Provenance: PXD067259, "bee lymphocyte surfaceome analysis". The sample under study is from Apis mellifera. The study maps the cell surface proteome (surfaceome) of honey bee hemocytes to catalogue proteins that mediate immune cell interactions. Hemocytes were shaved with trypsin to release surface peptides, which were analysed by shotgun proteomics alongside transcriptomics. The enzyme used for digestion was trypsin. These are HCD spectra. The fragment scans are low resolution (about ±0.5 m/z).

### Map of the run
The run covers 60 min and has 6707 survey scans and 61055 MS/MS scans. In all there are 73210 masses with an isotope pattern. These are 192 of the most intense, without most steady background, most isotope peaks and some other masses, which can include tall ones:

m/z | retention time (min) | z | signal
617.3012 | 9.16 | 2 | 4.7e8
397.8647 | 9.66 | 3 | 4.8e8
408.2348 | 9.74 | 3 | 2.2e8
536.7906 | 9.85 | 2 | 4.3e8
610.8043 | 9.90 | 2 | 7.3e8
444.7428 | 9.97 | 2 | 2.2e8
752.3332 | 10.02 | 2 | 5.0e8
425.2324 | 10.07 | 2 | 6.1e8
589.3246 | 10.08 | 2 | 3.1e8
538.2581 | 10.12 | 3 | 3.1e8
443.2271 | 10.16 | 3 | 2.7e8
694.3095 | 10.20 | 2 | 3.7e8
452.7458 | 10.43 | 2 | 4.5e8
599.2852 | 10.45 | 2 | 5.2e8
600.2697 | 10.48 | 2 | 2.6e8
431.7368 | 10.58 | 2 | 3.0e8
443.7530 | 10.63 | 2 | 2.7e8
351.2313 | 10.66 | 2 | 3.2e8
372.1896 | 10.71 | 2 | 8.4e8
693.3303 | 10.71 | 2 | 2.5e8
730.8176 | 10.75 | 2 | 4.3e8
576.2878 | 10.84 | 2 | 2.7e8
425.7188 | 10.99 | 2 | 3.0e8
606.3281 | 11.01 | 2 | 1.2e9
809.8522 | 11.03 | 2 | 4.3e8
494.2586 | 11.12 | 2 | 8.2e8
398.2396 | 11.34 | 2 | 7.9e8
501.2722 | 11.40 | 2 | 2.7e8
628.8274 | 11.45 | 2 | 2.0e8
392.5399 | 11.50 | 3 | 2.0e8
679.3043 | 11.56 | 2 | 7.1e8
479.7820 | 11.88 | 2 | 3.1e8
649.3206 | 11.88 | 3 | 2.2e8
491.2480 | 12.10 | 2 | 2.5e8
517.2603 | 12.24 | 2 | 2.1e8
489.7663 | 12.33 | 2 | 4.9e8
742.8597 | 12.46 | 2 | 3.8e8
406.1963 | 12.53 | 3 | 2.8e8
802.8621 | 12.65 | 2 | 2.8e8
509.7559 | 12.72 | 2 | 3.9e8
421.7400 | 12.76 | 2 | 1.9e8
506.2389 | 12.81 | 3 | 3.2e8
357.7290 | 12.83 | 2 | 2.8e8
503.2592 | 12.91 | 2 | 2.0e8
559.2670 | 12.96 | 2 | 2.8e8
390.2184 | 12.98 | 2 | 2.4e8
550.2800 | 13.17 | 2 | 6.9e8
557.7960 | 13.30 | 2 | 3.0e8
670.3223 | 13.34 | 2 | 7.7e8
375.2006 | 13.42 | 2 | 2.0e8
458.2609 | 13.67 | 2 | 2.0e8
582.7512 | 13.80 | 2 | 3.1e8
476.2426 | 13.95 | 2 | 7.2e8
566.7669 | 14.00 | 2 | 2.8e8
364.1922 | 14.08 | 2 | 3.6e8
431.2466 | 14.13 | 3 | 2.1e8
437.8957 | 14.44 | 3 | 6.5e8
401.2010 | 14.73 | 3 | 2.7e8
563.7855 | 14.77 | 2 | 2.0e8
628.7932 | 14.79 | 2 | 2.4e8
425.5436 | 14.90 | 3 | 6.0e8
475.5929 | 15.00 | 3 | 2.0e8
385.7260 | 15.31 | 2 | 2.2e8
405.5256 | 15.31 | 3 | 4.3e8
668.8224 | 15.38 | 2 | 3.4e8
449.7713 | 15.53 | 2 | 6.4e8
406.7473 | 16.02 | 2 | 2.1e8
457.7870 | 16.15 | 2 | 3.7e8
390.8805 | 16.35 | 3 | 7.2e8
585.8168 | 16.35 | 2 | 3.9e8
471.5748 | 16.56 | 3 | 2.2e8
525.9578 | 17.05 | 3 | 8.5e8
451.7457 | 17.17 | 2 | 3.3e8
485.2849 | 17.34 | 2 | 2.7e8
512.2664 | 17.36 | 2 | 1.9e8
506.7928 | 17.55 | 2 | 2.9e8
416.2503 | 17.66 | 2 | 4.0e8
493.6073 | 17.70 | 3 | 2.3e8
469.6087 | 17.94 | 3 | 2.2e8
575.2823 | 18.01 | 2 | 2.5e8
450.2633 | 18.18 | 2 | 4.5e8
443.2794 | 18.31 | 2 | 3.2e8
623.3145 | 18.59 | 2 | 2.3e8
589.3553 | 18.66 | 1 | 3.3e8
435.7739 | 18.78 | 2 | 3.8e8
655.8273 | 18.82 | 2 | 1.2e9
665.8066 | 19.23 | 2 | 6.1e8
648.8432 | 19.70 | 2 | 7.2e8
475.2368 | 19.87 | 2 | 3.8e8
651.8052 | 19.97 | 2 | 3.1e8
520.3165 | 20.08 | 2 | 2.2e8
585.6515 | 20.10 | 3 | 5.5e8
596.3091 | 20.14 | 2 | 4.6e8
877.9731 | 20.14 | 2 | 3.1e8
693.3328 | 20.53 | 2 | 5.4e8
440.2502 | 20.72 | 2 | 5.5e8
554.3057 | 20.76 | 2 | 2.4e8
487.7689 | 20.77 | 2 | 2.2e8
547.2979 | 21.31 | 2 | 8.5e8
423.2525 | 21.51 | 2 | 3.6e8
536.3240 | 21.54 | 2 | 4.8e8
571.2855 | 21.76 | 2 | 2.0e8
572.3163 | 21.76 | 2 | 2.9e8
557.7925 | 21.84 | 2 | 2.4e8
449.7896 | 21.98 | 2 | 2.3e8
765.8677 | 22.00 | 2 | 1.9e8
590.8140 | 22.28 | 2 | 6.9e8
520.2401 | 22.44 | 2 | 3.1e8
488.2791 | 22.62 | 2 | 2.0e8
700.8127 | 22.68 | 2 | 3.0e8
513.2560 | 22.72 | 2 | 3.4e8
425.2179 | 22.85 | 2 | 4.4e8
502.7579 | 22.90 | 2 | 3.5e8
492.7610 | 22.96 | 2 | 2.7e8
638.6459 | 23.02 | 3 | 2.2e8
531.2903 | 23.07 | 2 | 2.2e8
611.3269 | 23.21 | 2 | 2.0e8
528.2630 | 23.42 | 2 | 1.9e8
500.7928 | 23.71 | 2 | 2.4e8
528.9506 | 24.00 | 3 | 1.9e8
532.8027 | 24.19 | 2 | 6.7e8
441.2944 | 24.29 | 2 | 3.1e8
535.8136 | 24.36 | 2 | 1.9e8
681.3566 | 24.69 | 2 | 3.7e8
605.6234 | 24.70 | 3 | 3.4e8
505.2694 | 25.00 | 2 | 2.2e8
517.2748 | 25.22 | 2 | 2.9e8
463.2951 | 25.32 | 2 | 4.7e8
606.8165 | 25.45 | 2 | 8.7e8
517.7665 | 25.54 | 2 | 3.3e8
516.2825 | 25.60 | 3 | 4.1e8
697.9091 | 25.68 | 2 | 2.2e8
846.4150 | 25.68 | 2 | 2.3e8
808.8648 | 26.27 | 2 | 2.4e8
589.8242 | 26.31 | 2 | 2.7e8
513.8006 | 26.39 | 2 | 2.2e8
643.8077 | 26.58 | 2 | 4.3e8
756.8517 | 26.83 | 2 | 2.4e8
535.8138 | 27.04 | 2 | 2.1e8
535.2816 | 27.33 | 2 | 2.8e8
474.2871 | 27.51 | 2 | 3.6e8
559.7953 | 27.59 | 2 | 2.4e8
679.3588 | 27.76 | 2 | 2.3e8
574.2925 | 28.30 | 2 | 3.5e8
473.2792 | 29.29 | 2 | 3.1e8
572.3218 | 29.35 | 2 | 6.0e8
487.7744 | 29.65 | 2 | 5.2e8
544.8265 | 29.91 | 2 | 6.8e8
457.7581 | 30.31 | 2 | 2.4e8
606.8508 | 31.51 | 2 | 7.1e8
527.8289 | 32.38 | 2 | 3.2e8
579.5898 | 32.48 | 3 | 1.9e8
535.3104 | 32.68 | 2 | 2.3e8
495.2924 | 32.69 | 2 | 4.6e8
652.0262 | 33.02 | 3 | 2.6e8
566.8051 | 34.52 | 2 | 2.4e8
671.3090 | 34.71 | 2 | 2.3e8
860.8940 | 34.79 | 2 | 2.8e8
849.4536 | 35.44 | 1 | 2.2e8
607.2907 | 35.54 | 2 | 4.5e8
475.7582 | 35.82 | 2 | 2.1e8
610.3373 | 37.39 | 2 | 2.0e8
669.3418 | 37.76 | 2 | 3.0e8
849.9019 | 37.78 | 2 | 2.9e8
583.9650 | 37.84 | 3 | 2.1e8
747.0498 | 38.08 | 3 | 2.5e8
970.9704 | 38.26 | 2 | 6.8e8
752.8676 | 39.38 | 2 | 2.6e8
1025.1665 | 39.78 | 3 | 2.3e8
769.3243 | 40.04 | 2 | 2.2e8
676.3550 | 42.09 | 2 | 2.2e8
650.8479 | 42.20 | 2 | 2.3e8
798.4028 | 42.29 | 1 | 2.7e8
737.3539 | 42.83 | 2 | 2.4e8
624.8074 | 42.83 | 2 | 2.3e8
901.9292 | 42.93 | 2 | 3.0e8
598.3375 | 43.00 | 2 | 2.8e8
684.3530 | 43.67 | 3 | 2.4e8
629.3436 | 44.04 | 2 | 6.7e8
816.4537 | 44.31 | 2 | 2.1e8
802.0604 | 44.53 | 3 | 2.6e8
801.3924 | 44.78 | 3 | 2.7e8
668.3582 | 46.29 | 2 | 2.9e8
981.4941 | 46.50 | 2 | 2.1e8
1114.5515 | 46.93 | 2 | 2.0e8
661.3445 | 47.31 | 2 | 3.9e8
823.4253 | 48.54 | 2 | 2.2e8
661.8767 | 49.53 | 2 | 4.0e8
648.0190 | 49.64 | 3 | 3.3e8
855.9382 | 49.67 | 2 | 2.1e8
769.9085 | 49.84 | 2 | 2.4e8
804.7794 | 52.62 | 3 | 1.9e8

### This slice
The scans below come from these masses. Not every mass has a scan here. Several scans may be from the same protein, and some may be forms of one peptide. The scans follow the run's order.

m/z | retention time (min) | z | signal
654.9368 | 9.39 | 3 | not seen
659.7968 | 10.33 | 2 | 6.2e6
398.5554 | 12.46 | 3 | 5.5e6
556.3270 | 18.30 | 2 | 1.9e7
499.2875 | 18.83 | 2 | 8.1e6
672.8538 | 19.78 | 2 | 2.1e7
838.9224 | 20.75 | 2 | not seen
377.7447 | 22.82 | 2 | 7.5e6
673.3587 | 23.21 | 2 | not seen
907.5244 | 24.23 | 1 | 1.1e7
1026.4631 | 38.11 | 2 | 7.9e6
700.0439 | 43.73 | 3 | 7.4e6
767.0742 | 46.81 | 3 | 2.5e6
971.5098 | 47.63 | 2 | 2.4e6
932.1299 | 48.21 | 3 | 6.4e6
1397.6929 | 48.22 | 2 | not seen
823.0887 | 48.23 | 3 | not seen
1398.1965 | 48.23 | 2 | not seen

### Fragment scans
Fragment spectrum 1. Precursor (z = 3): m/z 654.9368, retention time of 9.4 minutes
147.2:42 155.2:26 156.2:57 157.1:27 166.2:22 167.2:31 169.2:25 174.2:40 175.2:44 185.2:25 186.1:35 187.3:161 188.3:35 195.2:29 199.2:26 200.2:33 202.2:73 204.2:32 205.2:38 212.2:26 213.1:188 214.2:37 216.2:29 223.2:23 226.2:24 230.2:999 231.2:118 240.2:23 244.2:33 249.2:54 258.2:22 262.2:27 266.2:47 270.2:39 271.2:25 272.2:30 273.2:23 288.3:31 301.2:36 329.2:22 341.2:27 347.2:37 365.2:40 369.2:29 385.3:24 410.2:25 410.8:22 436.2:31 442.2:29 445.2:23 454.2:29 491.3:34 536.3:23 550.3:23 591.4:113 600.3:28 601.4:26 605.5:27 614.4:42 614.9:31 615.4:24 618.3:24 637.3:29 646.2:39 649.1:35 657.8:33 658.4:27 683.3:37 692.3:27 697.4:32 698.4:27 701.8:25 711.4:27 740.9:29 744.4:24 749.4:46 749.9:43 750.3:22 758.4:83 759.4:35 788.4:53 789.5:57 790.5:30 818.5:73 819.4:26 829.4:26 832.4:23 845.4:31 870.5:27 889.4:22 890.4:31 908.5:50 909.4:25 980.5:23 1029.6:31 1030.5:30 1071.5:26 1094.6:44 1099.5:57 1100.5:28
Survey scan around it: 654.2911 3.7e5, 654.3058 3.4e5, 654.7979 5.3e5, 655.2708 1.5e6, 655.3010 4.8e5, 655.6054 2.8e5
Ion assignments:
| m/z | ion |
|---|---|
| 230.2 | y_2 +PN |
| 301.2 | y_3 +A |
| 202.2 | b_2 +NS |
| 365.2 | b_3 +Y |
| 646.2 | b_6 +SGH |
| 818.5 | b_8 +GD |
| 1099.5 | b_11 +SGH |
| 758.4 | b_15++ |
| 213.1 | y_2-NH3 |
| 347.2 | b_3-H2O |
| 491.3 | b_5-H2O |
| 174.2 | a_2 |
| 819.4 | b_8 M+1 |
| 1100.5 | b_11 M+1 |
Interpretation: NSYSGHGDSGHQSSNFAPN
Reliability: 0.99

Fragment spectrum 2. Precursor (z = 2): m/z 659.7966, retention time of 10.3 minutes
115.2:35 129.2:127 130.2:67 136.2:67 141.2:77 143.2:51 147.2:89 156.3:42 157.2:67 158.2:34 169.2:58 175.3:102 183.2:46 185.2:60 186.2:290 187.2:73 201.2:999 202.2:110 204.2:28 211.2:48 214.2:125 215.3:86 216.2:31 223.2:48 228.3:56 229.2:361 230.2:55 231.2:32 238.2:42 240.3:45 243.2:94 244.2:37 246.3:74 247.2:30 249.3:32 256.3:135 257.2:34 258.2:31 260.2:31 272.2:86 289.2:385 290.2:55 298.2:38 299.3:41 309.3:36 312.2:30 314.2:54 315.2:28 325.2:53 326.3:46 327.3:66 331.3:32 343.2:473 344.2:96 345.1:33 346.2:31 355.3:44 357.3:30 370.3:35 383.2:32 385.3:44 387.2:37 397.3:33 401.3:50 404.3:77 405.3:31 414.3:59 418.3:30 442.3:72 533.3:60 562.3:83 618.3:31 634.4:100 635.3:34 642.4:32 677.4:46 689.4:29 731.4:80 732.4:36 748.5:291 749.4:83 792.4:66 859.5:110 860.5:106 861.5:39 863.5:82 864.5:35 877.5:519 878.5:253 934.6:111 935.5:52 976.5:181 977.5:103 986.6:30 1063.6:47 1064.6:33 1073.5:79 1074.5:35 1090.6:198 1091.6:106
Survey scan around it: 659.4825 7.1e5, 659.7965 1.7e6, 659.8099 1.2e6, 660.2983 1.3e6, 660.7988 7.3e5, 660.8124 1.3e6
Ion assignments:
| m/z | ion |
|---|---|
| 175.3 | y_1 +R |
| 289.2 | y_2 +N |
| 404.3 | y_3 +D |
| 533.3 | y_4 +E |
| 634.4 | y_5 +T |
| 748.5 | y_6 +N |
| 877.5 | y_7 +E |
| 976.5 | y_8 +V |
| 1090.6 | y_9 +N |
| 229.2 | b_2 +DI |
| 343.2 | b_3 +N |
| 442.3 | b_4 +V |
| 157.2 | y_1-H2O |
| 272.2 | y_2-NH3 |
| 387.2 | y_3-NH3 |
| 731.4 | y_6-NH3 |
| 859.5 | y_7-H2O |
| 1073.5 | y_9-NH3 |
| 211.2 | b_2-H2O |
| 325.2 | b_3-H2O |
| 201.2 | a_2 |
| 414.3 | a_4 |
| 635.3 | y_5 M+1 |
| 732.4 | y_6-NH3 M+1 |
| 749.4 | y_6 M+1 |
| 878.5 | y_7 M+1 |
| 977.5 | y_8 M+1 |
| 1074.5 | y_9-NH3 M+1 |
| 1091.6 | y_9 M+1 |
Interpretation: DINVENTEDNR
Reliability: 0.99

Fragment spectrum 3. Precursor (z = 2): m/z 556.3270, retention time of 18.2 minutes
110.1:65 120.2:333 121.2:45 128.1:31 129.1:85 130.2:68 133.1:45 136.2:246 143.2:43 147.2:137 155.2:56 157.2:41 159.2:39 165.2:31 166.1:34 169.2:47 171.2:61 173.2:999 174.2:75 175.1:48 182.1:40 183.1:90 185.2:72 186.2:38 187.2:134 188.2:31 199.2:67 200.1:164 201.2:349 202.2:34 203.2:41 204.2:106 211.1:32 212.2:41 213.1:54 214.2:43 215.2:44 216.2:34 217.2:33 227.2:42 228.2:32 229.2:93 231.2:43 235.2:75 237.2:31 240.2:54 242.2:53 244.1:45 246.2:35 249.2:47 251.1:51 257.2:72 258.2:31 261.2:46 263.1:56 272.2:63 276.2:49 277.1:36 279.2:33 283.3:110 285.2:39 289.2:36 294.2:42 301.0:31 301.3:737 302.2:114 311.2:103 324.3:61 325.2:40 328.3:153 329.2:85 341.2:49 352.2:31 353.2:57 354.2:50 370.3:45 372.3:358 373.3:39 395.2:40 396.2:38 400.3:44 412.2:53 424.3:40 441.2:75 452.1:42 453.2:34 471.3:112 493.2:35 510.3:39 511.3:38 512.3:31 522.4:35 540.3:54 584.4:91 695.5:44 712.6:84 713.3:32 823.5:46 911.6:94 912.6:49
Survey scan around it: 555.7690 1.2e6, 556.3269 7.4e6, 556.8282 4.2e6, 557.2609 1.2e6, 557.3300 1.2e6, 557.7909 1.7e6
Ion assignments:
| m/z | ion |
|---|---|
| 147.2 | y_1 +K |
| 204.2 | y_2 +G |
| 301.3 | y_3 +P |
| 372.3 | y_4 +A |
| 471.3 | y_5 +V |
| 584.4 | y_6 +I |
| 712.6 | y_7 +Q |
| 911.6 | y_9 +AQ |
| 201.2 | b_2 +SI |
| 272.2 | b_3 +A |
| 400.3 | b_4 +Q |
| 129.1 | y_1-H2O |
| 187.2 | y_2-NH3 |
| 283.3 | y_3-H2O |
| 695.5 | y_7-NH3 |
| 823.5 | y_8-NH3 |
| 183.1 | b_2-H2O |
| 173.2 | a_2 |
| 373.3 | y_4 M+1 |
| 912.6 | y_9 M+1 |
Interpretation: SIAQQIVAPGK
Reliability: 0.99

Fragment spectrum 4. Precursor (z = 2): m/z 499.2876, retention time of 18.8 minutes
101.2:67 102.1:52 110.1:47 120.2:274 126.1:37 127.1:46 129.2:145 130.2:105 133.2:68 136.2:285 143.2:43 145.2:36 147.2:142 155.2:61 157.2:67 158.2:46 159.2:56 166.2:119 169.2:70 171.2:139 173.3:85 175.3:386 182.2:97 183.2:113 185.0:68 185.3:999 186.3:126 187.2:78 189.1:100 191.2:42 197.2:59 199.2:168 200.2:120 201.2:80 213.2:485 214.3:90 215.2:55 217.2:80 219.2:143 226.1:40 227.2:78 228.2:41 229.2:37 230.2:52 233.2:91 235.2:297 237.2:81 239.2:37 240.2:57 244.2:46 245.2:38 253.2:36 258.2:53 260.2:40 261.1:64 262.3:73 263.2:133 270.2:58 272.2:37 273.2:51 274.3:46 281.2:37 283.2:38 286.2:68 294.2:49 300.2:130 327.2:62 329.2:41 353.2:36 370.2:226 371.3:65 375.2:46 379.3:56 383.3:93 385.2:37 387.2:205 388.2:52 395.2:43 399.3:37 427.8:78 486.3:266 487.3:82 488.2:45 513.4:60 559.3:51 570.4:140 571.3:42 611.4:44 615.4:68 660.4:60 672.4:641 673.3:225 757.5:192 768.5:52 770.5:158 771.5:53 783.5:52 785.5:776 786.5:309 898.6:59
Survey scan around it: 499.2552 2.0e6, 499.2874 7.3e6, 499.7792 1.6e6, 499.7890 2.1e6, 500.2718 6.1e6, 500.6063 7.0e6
Ion assignments:
| m/z | ion |
|---|---|
| 175.3 | y_1 +R |
| 387.2 | y_3 +PD |
| 486.3 | y_4 +V |
| 615.4 | y_5 +E |
| 672.4 | y_6 +G |
| 785.5 | y_7 +I |
| 898.6 | y_8 +I |
| 213.2 | b_2 +VI |
| 383.3 | b_4 +IG |
| 611.4 | b_6 +EV |
| 157.2 | y_1-H2O |
| 272.2 | y_2-H2O |
| 273.2 | y_2-NH3 |
| 370.2 | y_3-NH3 |
| 185.3 | a_2 |
| 371.3 | y_3-NH3 M+1 |
| 388.2 | y_3 M+1 |
| 487.3 | y_4 M+1 |
| 673.3 | y_6 M+1 |
| 786.5 | y_7 M+1 |
Interpretation: VIIGEVPDR
Reliability: 0.99

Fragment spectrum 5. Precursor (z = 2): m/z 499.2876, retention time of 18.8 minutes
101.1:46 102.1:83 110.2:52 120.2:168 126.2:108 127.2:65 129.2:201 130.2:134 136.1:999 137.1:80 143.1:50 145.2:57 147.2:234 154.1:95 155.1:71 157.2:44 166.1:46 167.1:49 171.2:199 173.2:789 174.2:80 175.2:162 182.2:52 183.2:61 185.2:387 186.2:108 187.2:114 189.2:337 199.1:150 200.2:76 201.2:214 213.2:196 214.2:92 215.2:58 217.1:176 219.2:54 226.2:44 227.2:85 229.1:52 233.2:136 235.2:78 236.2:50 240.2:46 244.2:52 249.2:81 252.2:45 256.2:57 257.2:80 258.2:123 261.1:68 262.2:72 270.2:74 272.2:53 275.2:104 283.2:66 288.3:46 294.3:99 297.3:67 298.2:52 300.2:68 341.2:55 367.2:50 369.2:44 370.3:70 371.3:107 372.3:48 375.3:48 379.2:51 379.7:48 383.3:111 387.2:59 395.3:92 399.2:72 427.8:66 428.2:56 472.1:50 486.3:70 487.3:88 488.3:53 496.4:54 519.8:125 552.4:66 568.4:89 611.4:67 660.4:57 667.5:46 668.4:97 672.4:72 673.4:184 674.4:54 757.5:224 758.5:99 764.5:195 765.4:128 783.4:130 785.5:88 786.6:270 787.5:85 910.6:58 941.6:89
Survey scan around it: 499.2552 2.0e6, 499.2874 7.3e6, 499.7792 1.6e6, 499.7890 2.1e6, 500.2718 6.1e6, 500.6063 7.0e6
The same precursor as scan 4 and at about the same time. Shared peaks include scan 4's b_2, b_4, b_6, y_1, y_3, y_4, y_6 and y_7.
Ion assignments:
| m/z | ion |
|---|---|
| 175.2 | y_1 +R |
| 387.2 | y_3 +PD |
| 486.3 | y_4 +V |
| 672.4 | y_6 +GE |
| 785.5 | y_7 +I |
| 213.2 | b_2 +VI |
| 383.3 | b_4 +IG |
| 611.4 | b_6 +EV |
| 157.2 | y_1-H2O |
| 272.2 | y_2-H2O |
| 369.2 | y_3-H2O |
| 370.3 | y_3-NH3 |
| 185.2 | a_2 |
Interpretation: VIIGEVPDR
Reliability: 0.90

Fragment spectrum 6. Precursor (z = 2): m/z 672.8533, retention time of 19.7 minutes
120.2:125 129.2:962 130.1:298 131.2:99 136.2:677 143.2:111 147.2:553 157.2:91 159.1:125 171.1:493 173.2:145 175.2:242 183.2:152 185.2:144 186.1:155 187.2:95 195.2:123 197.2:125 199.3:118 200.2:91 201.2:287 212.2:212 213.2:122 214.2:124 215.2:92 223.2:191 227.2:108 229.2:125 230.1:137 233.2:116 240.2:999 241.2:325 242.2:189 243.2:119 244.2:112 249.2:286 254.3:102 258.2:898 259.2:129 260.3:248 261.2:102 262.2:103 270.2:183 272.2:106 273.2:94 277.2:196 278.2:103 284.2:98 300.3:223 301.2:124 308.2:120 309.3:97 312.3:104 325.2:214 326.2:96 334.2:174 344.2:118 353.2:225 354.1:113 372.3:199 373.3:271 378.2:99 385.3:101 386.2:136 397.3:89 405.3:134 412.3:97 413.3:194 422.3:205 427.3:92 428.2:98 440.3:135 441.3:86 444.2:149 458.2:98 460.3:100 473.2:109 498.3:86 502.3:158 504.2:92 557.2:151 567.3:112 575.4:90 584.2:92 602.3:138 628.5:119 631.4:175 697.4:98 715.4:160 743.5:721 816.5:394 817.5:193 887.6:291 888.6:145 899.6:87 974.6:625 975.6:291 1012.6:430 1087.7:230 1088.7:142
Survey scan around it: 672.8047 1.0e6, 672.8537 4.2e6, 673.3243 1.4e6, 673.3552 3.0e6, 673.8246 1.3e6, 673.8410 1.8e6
Ion assignments:
| m/z | ion |
|---|---|
| 147.2 | y_1 +K |
| 260.3 | y_2 +I |
| 373.3 | y_3 +L |
| 502.3 | y_4 +E |
| 631.4 | y_5 +E |
| 816.5 | y_7 +GQ |
| 887.6 | y_8 +A |
| 974.6 | y_9 +S |
| 1087.7 | y_10 +I |
| 258.2 | b_2 +EQ |
| 458.2 | b_4 +IS |
| 129.2 | y_1-H2O |
| 240.2 | b_2-H2O |
| 353.2 | b_3-H2O |
| 440.3 | b_4-H2O |
| 697.4 | b_7-NH3 |
| 230.1 | a_2 |
| 817.5 | y_7 M+1 |
| 888.6 | y_8 M+1 |
| 975.6 | y_9 M+1 |
| 1088.7 | y_10 M+1 |
Interpretation: EQISAGQEELIK
Reliability: 0.99

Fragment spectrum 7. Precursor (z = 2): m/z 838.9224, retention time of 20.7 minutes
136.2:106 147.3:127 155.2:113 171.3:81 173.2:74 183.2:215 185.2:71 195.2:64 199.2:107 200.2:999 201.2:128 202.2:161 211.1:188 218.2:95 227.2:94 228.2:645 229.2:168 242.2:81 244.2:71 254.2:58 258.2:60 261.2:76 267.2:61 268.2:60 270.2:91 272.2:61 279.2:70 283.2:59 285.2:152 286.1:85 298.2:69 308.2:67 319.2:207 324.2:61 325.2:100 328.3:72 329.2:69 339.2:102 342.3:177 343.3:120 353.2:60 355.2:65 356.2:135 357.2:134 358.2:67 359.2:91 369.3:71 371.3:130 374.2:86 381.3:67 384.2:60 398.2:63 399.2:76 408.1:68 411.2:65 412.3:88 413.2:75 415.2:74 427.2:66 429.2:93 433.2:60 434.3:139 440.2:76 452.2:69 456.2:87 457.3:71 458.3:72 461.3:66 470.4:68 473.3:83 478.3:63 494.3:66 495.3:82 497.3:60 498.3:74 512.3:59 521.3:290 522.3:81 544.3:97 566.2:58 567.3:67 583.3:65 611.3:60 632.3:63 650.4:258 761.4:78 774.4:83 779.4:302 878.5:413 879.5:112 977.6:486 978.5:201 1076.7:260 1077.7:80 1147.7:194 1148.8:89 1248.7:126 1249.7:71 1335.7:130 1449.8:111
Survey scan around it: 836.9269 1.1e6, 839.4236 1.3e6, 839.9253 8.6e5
Ion assignments:
| m/z | ion |
|---|---|
| 147.3 | y_1 +K |
| 218.2 | y_2 +A |
| 319.2 | y_3 +T |
| 434.3 | y_4 +D |
| 521.3 | y_5 +S |
| 650.4 | y_6 +E |
| 779.4 | y_7 +E |
| 878.5 | y_8 +V |
| 977.6 | y_9 +V |
| 1076.7 | y_10 +V |
| 1147.7 | y_11 +A |
| 1248.7 | y_12 +T |
| 1335.7 | y_13 +S |
| 1449.8 | y_14 +N |
| 228.2 | b_2 +NL |
| 342.3 | b_3 +N |
| 429.2 | b_4 +S |
| 632.3 | y_6-H2O |
| 761.4 | y_7-H2O |
| 211.1 | b_2-NH3 |
| 324.2 | b_3-H2O |
| 325.2 | b_3-NH3 |
| 411.2 | b_4-H2O |
| 412.3 | b_4-NH3 |
| 512.3 | b_5-H2O |
| 583.3 | b_6-H2O |
| 200.2 | a_2 |
| 522.3 | y_5 M+1 |
| 879.5 | y_8 M+1 |
| 978.5 | y_9 M+1 |
| 1077.7 | y_10 M+1 |
| 1148.8 | y_11 M+1 |
| 1249.7 | y_12 M+1 |
Interpretation: NLNSTAVVVEESDTAK
Reliability: 0.99

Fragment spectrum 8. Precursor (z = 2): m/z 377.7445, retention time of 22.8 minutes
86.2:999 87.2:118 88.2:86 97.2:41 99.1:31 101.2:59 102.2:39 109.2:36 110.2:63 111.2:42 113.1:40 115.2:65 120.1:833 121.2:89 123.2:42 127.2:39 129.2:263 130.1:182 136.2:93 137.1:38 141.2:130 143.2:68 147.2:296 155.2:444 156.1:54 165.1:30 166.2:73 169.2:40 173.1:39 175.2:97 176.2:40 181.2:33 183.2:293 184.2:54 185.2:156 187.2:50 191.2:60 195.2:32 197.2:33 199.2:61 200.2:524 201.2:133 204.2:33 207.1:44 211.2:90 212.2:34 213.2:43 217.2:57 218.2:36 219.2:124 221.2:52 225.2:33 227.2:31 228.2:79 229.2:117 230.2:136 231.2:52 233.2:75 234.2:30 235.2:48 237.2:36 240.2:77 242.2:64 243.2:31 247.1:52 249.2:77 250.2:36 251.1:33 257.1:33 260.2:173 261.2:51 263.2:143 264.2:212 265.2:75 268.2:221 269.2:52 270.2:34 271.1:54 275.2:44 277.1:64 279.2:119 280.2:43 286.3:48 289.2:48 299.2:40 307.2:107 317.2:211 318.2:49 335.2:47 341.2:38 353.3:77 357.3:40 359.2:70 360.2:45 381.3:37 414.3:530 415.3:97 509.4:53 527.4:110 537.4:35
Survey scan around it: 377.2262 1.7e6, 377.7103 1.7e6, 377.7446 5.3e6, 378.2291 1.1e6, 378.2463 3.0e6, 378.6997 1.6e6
Ion assignments:
| m/z | ion |
|---|---|
| 147.2 | y_1 +K |
| 260.2 | y_2 +I |
| 317.2 | y_3 +G |
| 414.3 | y_4 +P |
| 527.4 | y_5 +L |
| 264.2 | y_5++ |
| 228.2 | b_2 +NI |
| 341.2 | b_3 +L |
| 129.2 | y_1-H2O |
| 211.2 | b_2-NH3 |
| 200.2 | a_2 |
| 86.2 | imm. L/I |
| 415.3 | y_4 M+1 |
Interpretation: NILPGIK
Reliability: 0.95

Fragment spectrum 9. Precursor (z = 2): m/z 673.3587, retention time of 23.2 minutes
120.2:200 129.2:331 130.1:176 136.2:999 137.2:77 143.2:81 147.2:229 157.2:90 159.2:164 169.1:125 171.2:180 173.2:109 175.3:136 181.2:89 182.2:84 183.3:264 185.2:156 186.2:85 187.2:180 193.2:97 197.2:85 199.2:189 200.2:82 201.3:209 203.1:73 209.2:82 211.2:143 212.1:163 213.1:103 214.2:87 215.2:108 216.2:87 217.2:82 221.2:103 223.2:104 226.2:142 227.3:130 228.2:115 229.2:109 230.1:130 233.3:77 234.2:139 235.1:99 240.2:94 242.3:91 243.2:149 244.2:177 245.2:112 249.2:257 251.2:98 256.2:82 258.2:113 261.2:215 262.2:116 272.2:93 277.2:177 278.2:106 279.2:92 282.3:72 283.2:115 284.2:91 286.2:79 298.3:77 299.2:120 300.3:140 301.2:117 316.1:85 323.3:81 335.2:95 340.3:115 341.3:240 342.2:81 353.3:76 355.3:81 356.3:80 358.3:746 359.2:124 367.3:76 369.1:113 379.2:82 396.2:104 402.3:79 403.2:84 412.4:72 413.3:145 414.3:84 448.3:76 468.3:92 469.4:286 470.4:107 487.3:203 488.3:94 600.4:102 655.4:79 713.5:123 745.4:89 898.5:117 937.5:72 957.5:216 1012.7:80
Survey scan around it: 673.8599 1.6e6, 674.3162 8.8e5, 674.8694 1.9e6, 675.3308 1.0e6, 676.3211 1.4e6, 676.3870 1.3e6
Ion assignments:
| m/z | ion |
|---|---|
| 147.2 | y_1 +K |
| 261.2 | y_2 +N |
| 358.3 | y_3 +P |
| 600.4 | y_5 +IE |
| 713.5 | y_6 +L |
| 898.5 | y_8 +GQ |
| 1012.7 | y_9 +N |
| 171.2 | b_2 +LG |
| 448.3 | b_4 +YN |
| 129.2 | y_1-H2O |
| 243.2 | y_2-H2O |
| 244.2 | y_2-NH3 |
| 340.3 | y_3-H2O |
| 341.3 | y_3-NH3 |
| 412.4 | y_7-H2O++ |
| 316.1 | b_3-H2O |
| 143.2 | a_2 |
| 487.3 | y_4 or b_5-H2O |
| 136.2 | imm. Y |
| 359.2 | y_3 M+1 |
Interpretation: LGYNGQLIEPNK
Reliability: 0.99

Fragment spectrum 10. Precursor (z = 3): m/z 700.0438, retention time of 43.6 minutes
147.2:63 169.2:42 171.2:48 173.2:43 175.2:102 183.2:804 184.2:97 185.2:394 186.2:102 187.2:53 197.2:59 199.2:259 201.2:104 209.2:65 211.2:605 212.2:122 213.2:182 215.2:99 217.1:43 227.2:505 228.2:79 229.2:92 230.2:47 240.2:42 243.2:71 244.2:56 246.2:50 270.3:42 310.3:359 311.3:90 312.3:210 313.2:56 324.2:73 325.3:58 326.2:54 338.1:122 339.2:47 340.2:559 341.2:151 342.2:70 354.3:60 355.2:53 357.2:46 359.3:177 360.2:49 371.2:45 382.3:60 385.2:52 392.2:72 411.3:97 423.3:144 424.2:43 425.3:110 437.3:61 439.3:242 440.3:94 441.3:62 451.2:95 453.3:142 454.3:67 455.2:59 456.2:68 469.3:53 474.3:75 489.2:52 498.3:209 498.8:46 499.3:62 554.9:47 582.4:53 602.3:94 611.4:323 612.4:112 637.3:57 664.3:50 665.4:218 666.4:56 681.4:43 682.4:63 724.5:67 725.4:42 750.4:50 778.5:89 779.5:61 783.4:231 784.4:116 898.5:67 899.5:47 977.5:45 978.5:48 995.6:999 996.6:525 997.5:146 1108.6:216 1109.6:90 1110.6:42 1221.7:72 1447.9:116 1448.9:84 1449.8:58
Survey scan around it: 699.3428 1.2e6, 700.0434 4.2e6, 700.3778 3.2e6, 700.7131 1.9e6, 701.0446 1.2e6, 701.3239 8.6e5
Ion assignments:
| m/z | ion |
|---|---|
| 175.2 | y_1 +R |
| 246.2 | y_2 +A |
| 359.3 | y_3 +L |
| 474.3 | y_4 +D |
| 611.4 | y_5 +H |
| 783.4 | y_7 +GD |
| 392.2 | y_7++ |
| 898.5 | y_8 +D |
| 995.6 | y_9 +P |
| 498.3 | y_9++ |
| 1108.6 | y_10 +L |
| 554.9 | y_10++ |
| 1221.7 | y_11 +I |
| 451.2 | y_12+++ +E |
| 1447.9 | y_13 +P |
| 724.5 | y_13++ |
| 213.2 | b_2 +IV |
| 310.3 | b_3 +P |
| 423.3 | b_4 +I |
| 439.3 | b_8++ |
| 229.2 | y_2-NH3 |
| 977.5 | y_9-H2O |
| 978.5 | y_9-NH3 |
| 185.2 | a_2 |
| 360.2 | y_3 M+1 |
| 424.2 | b_4 M+1 |
| 612.4 | y_5 M+1 |
| 784.4 | y_7 M+1 |
| 899.5 | y_8 M+1 |
| 996.6 | y_9 M+1 |
| 1109.6 | y_10 M+1 |
| 1448.9 | y_13 M+1 |
Interpretation: IVPIVEPEILPDGDHDLAR
Reliability: 0.99

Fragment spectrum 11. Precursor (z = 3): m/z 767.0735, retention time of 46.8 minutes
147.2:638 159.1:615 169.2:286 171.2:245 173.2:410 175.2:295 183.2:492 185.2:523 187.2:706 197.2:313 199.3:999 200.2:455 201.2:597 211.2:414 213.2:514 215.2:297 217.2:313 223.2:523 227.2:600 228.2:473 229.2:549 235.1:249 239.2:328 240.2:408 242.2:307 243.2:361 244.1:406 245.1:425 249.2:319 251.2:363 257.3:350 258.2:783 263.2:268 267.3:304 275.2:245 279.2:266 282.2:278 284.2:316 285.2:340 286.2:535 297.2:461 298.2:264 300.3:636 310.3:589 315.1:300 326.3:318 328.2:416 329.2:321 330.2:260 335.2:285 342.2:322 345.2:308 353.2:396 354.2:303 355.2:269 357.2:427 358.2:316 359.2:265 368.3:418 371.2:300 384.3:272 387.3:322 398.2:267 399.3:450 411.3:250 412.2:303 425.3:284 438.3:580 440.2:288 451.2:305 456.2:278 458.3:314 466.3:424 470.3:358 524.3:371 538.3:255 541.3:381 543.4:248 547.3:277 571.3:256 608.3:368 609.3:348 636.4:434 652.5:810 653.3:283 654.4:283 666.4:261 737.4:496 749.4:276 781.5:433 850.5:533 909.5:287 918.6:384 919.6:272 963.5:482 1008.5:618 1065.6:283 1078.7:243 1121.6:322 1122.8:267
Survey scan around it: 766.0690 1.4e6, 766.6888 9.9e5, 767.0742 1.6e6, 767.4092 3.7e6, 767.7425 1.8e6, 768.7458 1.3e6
Ion assignments:
| m/z | ion |
|---|---|
| 147.2 | y_1 +K |
| 275.2 | y_2 +Q |
| 438.3 | y_3 +Y |
| 652.5 | y_5 +TL |
| 781.5 | y_6 +E |
| 918.6 | y_7 +H |
| 1065.6 | y_8 +F |
| 187.2 | b_2 +DA |
| 300.3 | b_3 +I |
| 387.3 | b_4 +S |
| 909.5 | b_9 |
| 1008.5 | b_10 +V |
| 1121.6 | b_11 +I |
| 169.2 | b_2-H2O |
| 282.2 | b_3-H2O |
| 159.1 | a_2 |
| 653.3 | y_5 M+1 |
| 919.6 | y_7 M+1 |
| 1122.8 | b_11 M+1 |
Interpretation: DAISQHISGVILFHETLYQK
Reliability: 0.99

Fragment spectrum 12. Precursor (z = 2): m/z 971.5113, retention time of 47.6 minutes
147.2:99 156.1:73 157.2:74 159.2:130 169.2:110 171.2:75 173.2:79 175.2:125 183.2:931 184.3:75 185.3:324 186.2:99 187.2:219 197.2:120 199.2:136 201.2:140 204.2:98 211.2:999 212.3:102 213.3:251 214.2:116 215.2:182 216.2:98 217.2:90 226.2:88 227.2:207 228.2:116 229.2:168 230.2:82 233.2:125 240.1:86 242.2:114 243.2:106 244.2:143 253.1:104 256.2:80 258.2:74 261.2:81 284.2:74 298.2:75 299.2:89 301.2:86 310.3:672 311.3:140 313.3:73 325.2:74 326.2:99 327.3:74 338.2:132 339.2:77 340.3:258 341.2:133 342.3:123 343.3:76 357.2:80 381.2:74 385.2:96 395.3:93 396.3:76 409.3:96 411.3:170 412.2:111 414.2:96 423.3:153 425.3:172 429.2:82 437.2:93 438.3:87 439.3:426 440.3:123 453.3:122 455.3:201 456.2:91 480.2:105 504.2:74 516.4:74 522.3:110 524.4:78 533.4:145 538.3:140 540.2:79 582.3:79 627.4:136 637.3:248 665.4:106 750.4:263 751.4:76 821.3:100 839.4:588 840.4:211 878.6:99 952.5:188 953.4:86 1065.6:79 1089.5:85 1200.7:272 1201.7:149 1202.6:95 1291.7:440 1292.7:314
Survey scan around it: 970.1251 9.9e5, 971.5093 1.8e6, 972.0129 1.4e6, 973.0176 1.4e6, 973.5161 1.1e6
Compared with scan 10, the neutral mass is about 156.10 Da lighter. Recurring here: scan 10's b_2, b_3 and b_4. Shifted by that mass: that scan's y_5 to 455.3 (y_4 here), y_7 to 627.4 (y_6 here), y_9 to 839.4 (y_8 here), y_10 to 952.5 (y_9 here), y_11 to 1065.6 (y_10 here).
Ion assignments:
| m/z | ion |
|---|---|
| 455.3 | y_4 |
| 627.4 | y_6 +GD |
| 839.4 | y_8 +PD |
| 952.5 | y_9 +L |
| 1065.6 | y_10 +I |
| 533.4 | y_10++ |
| 1291.7 | y_12 +PE |
| 213.3 | b_2 +IV |
| 310.3 | b_3 +P |
| 423.3 | b_4 +I |
| 522.3 | b_5 +V |
| 1200.7 | b_11 |
| 437.2 | y_4-H2O |
| 524.4 | y_10-H2O++ |
| 185.3 | a_2 |
| 395.3 | a_4 |
| 840.4 | y_8 M+1 |
| 953.4 | y_9 M+1 |
| 1201.7 | b_11 M+1 |
| 1292.7 | y_12 M+1 |
Interpretation: IVPIVEPEILPDGDHDLA
Reliability: 0.99

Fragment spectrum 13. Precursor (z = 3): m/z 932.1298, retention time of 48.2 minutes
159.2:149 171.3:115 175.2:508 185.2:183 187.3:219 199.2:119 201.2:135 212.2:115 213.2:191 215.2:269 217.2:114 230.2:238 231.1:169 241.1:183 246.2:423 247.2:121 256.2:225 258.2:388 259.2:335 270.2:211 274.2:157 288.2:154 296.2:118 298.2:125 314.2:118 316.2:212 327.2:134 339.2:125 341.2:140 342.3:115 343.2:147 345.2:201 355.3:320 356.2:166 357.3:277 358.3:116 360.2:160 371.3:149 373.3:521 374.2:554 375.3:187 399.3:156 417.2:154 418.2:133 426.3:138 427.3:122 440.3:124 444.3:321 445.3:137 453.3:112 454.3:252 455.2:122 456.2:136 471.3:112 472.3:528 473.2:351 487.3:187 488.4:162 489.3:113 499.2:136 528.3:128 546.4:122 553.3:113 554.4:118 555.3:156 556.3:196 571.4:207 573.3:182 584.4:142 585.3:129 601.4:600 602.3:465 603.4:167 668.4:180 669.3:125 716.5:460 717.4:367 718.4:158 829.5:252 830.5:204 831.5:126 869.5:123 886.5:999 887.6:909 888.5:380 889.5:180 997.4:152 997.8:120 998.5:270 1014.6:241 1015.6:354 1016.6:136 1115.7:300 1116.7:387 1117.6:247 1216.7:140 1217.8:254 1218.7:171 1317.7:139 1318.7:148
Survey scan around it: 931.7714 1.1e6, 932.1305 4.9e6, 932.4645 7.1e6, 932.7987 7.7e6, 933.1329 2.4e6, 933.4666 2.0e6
Ion assignments:
| m/z | ion |
|---|---|
| 175.2 | y_1 +R |
| 246.2 | y_2 +A |
| 374.2 | y_3 +Q |
| 487.3 | y_4 +L |
| 601.4 | y_5 +N |
| 716.5 | y_6 +D |
| 829.5 | y_7 +L |
| 886.5 | y_8 +G |
| 1014.6 | y_9 +Q |
| 1115.7 | y_10 +T |
| 1216.7 | y_11 +T |
| 1317.7 | y_12 +T |
| 215.2 | b_2 +VD |
| 316.2 | b_3 +T |
| 373.3 | b_4 +G |
| 472.3 | b_5 +V |
| 571.4 | b_6 +V |
| 357.3 | y_3-NH3 |
| 584.4 | y_5-NH3 |
| 869.5 | y_8-NH3 |
| 298.2 | b_3-H2O |
| 355.3 | b_4-H2O |
| 454.3 | b_5-H2O |
| 288.2 | a_3 |
| 345.2 | a_4 |
| 187.3 | a_2 or b_4++ |
| 375.3 | y_3 M+1 |
Interpretation: VDTGVVTLFGTEEETTTQGLDNLQAR
Reliability: 0.99

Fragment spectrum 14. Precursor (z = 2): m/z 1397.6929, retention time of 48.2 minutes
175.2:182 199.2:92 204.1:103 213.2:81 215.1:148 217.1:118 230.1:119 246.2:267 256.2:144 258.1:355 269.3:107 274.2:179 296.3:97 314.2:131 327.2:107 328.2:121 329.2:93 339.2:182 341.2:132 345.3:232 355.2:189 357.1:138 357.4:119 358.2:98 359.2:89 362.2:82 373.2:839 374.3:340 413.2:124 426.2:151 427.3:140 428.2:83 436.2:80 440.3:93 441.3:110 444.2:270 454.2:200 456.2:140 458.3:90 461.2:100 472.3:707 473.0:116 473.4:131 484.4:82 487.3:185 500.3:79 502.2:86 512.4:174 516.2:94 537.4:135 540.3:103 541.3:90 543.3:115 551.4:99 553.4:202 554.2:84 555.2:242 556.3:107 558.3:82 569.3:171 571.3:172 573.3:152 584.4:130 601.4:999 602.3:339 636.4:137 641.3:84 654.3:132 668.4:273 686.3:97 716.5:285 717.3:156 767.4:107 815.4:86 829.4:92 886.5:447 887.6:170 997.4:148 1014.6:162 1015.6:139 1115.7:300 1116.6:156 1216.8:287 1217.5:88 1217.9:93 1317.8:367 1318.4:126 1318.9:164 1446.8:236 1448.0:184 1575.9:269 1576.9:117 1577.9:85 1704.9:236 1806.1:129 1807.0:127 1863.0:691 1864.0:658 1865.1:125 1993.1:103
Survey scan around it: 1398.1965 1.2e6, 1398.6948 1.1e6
Same neutral mass as scan 13, in a different charge state and at about the same time. The peaks in common include that scan's y_5, y_6, y_7, y_8, y_9, y_10, y_11 and y_12.
Ion assignments:
| m/z | ion |
|---|---|
| 175.2 | y_1 +R |
| 246.2 | y_2 +A |
| 487.3 | y_4 +LQ |
| 601.4 | y_5 +N |
| 716.5 | y_6 +D |
| 829.4 | y_7 +L |
| 886.5 | y_8 +G |
| 1014.6 | y_9 +Q |
| 1115.7 | y_10 +T |
| 1216.8 | y_11 +T |
| 1317.8 | y_12 +T |
| 1446.8 | y_13 +E |
| 1575.9 | y_14 +E |
| 1704.9 | y_15 +E |
| 1806.1 | y_16 +T |
| 1863.0 | y_17 +G |
| 215.1 | b_2 +VD |
| 373.2 | b_4 +TG |
| 472.3 | b_5 +V |
| 571.3 | b_6 +V |
| 584.4 | y_5-NH3 |
| 355.2 | b_4-H2O |
| 454.2 | b_5-H2O |
| 553.4 | b_6-H2O |
| 767.4 | b_8-H2O |
| 345.3 | a_4 |
| 543.3 | a_6 |
| 602.3 | y_5 M+1 |
| 717.3 | y_6 M+1 |
| 887.6 | y_8 M+1 |
| 1116.6 | y_10 M+1 |
| 1448.0 | y_13 M+1 |
| 1576.9 | y_14 M+1 |
| 1807.0 | y_16 M+1 |
| 1864.0 | y_17 M+1 |
Interpretation: VDTGVVTLFGTEEETTTQGLDNLQAR
Reliability: 0.99

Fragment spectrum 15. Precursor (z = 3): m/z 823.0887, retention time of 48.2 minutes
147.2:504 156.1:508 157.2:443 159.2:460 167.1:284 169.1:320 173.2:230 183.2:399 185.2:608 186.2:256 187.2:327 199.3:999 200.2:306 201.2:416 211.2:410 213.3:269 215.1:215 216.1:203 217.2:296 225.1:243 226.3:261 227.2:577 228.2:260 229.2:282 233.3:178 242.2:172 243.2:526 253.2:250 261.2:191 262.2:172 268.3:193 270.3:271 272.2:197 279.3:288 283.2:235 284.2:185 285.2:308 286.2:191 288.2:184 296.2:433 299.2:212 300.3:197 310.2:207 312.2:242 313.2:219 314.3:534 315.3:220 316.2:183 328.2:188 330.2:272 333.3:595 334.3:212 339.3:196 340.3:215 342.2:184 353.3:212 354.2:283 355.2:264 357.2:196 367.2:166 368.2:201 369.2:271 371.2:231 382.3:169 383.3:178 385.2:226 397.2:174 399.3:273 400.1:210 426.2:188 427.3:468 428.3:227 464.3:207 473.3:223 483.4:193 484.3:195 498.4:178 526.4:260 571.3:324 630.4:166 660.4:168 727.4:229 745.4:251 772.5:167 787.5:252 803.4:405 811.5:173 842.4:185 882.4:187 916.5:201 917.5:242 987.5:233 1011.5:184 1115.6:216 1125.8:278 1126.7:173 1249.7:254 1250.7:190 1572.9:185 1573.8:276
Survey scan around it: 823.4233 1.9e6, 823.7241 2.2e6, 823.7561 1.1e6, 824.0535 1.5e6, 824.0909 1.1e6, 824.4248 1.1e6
Ion assignments:
| m/z | ion |
|---|---|
| 147.2 | y_1 +K |
| 333.3 | y_2 +W |
| 882.4 | y_7 |
| 1011.5 | y_8 +E |
| 1249.7 | y_10 +TH |
| 1572.9 | y_13 +PLI |
| 185.2 | b_2 +IA |
| 369.2 | b_4 +PS |
| 498.4 | b_5 +E |
| 660.4 | b_13++ |
| 630.4 | y_5-H2O |
| 167.1 | b_2-H2O or y_2++ |
| 159.2 | imm. W |
| 1250.7 | y_10 M+1 |
Interpretation: IAPSELVGQPLITHEFSEADWK
Reliability: 0.90

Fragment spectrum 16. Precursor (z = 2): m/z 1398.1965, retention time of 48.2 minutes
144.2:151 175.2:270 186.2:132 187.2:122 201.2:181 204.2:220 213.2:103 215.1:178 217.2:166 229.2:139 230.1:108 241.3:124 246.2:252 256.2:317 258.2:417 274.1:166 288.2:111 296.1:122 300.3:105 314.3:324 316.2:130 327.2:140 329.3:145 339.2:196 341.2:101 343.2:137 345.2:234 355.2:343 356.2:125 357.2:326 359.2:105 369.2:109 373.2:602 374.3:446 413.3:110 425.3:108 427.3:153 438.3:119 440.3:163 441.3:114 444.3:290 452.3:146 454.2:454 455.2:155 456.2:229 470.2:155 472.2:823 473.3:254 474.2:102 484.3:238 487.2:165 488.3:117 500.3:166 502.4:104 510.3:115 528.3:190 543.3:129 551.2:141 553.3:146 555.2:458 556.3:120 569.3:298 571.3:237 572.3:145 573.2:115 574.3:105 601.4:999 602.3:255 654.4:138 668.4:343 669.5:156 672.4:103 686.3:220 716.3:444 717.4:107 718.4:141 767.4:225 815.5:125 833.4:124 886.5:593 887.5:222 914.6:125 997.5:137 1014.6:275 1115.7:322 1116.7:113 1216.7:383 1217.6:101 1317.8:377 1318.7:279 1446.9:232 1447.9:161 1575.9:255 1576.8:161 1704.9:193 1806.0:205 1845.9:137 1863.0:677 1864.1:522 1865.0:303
Ion assignments:
| m/z | ion |
|---|---|
| 175.2 | y_1 +R |
| 246.2 | y_2 +A |
| 374.3 | y_3 +Q |
| 487.2 | y_4 +L |
| 601.4 | y_5 +N |
| 716.3 | y_6 +D |
| 886.5 | y_8 +GL |
| 1014.6 | y_9 +Q |
| 1115.7 | y_10 +T |
| 1216.7 | y_11 +T |
| 1317.8 | y_12 +T |
| 1446.9 | y_13 +E |
| 1575.9 | y_14 +E |
| 1704.9 | y_15 +E |
| 1806.0 | y_16 +T |
| 1863.0 | y_17 +G |
| 215.1 | b_2 +VD |
| 316.2 | b_3 +T |
| 373.2 | b_4 +G |
| 472.2 | b_5 +V |
| 571.3 | b_6 +V |
| 672.4 | b_7 +T |
| 229.2 | y_2-NH3 |
| 357.2 | y_3-NH3 |
| 997.5 | y_9-NH3 |
| 1845.9 | y_17-NH3 |
| 355.2 | b_4-H2O |
| 454.2 | b_5-H2O |
| 553.3 | b_6-H2O |
| 654.4 | b_7-H2O |
| 767.4 | b_8-H2O |
| 914.6 | b_9-H2O |
| 288.2 | a_3 |
| 345.2 | a_4 |
| 444.3 | a_5 |
| 543.3 | a_6 |
| 455.2 | b_5-H2O M+1 |
| 473.3 | b_5 M+1 |
| 602.3 | y_5 M+1 |
| 717.4 | y_6 M+1 |
| 887.5 | y_8 M+1 |
| 1116.7 | y_10 M+1 |
| 1217.6 | y_11 M+1 |
| 1318.7 | y_12 M+1 |
| 1447.9 | y_13 M+1 |
| 1576.8 | y_14 M+1 |
| 1864.1 | y_17 M+1 |
Interpretation: VDTGVVTLFGTEEETTTQGLDNLQAR via the M+1 peak
Reliability: 0.99

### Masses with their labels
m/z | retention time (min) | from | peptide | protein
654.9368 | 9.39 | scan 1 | NSYSGHGDSGHQSSNFAPN | Protein FAM98B (A0A7M7G8R5)
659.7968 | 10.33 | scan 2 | DINVENTEDNR | Fructose-bisphosphate aldolase (A0A7M7R9E8)
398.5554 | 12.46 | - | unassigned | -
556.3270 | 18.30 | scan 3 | SIAQQIVAPGK | Fructose-bisphosphate aldolase (A0A7M7R9E8)
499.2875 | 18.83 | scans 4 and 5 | VIIGEVPDR | Protein FAM98B (A0A7M7G8R5)
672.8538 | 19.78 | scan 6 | EQISAGQEELIK | Fructose-bisphosphate aldolase (A0A7M7R9E8)
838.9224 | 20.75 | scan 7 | NLNSTAVVVEESDTAK | Protein FAM98B (A0A7M7G8R5)
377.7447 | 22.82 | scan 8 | NILPGIK | Fructose-bisphosphate aldolase (A0A7M7R9E8)
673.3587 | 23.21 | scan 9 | LGYNGQLIEPNK | Protein FAM98B (A0A7M7G8R5)
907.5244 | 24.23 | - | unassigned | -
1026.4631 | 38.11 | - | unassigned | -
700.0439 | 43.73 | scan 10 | IVPIVEPEILPDGDHDLAR | Fructose-bisphosphate aldolase (A0A7M7R9E8)
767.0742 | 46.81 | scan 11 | DAISQHISGVILFHETLYQK | Fructose-bisphosphate aldolase (A0A7M7R9E8)
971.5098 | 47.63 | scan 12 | IVPIVEPEILPDGDHDLA | Fructose-bisphosphate aldolase (A0A7M7R9E8)
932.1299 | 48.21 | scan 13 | VDTGVVTLFGTEEETTTQGLDNLQAR | Fructose-bisphosphate aldolase (A0A7M7R9E8)
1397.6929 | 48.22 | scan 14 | VDTGVVTLFGTEEETTTQGLDNLQAR | Fructose-bisphosphate aldolase (A0A7M7R9E8)
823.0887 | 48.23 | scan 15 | IAPSELVGQPLITHEFSEADWK | Protein FAM98B (A0A7M7G8R5)
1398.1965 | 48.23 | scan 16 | VDTGVVTLFGTEEETTTQGLDNLQAR via the M+1 peak | Fructose-bisphosphate aldolase (A0A7M7R9E8)

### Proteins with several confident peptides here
- Scans 1, 4, 5, 7, 9 and 15: 5 peptides of Protein FAM98B (LOC726679, A0A7M7G8R5). These scans cover residues 12-23, 127-142, 179-200, 295-303 and 361-379 of its 535 residues.
- Scans 2, 3, 6, 8, 10, 11, 12, 13, 14 and 16: 8 peptides of Fructose-bisphosphate aldolase (LOC550785, A0A7M7R9E8). These scans cover residues 19-29, 47-57, 70-89, 104-136, 185-203 and 321-332 of its 365 residues.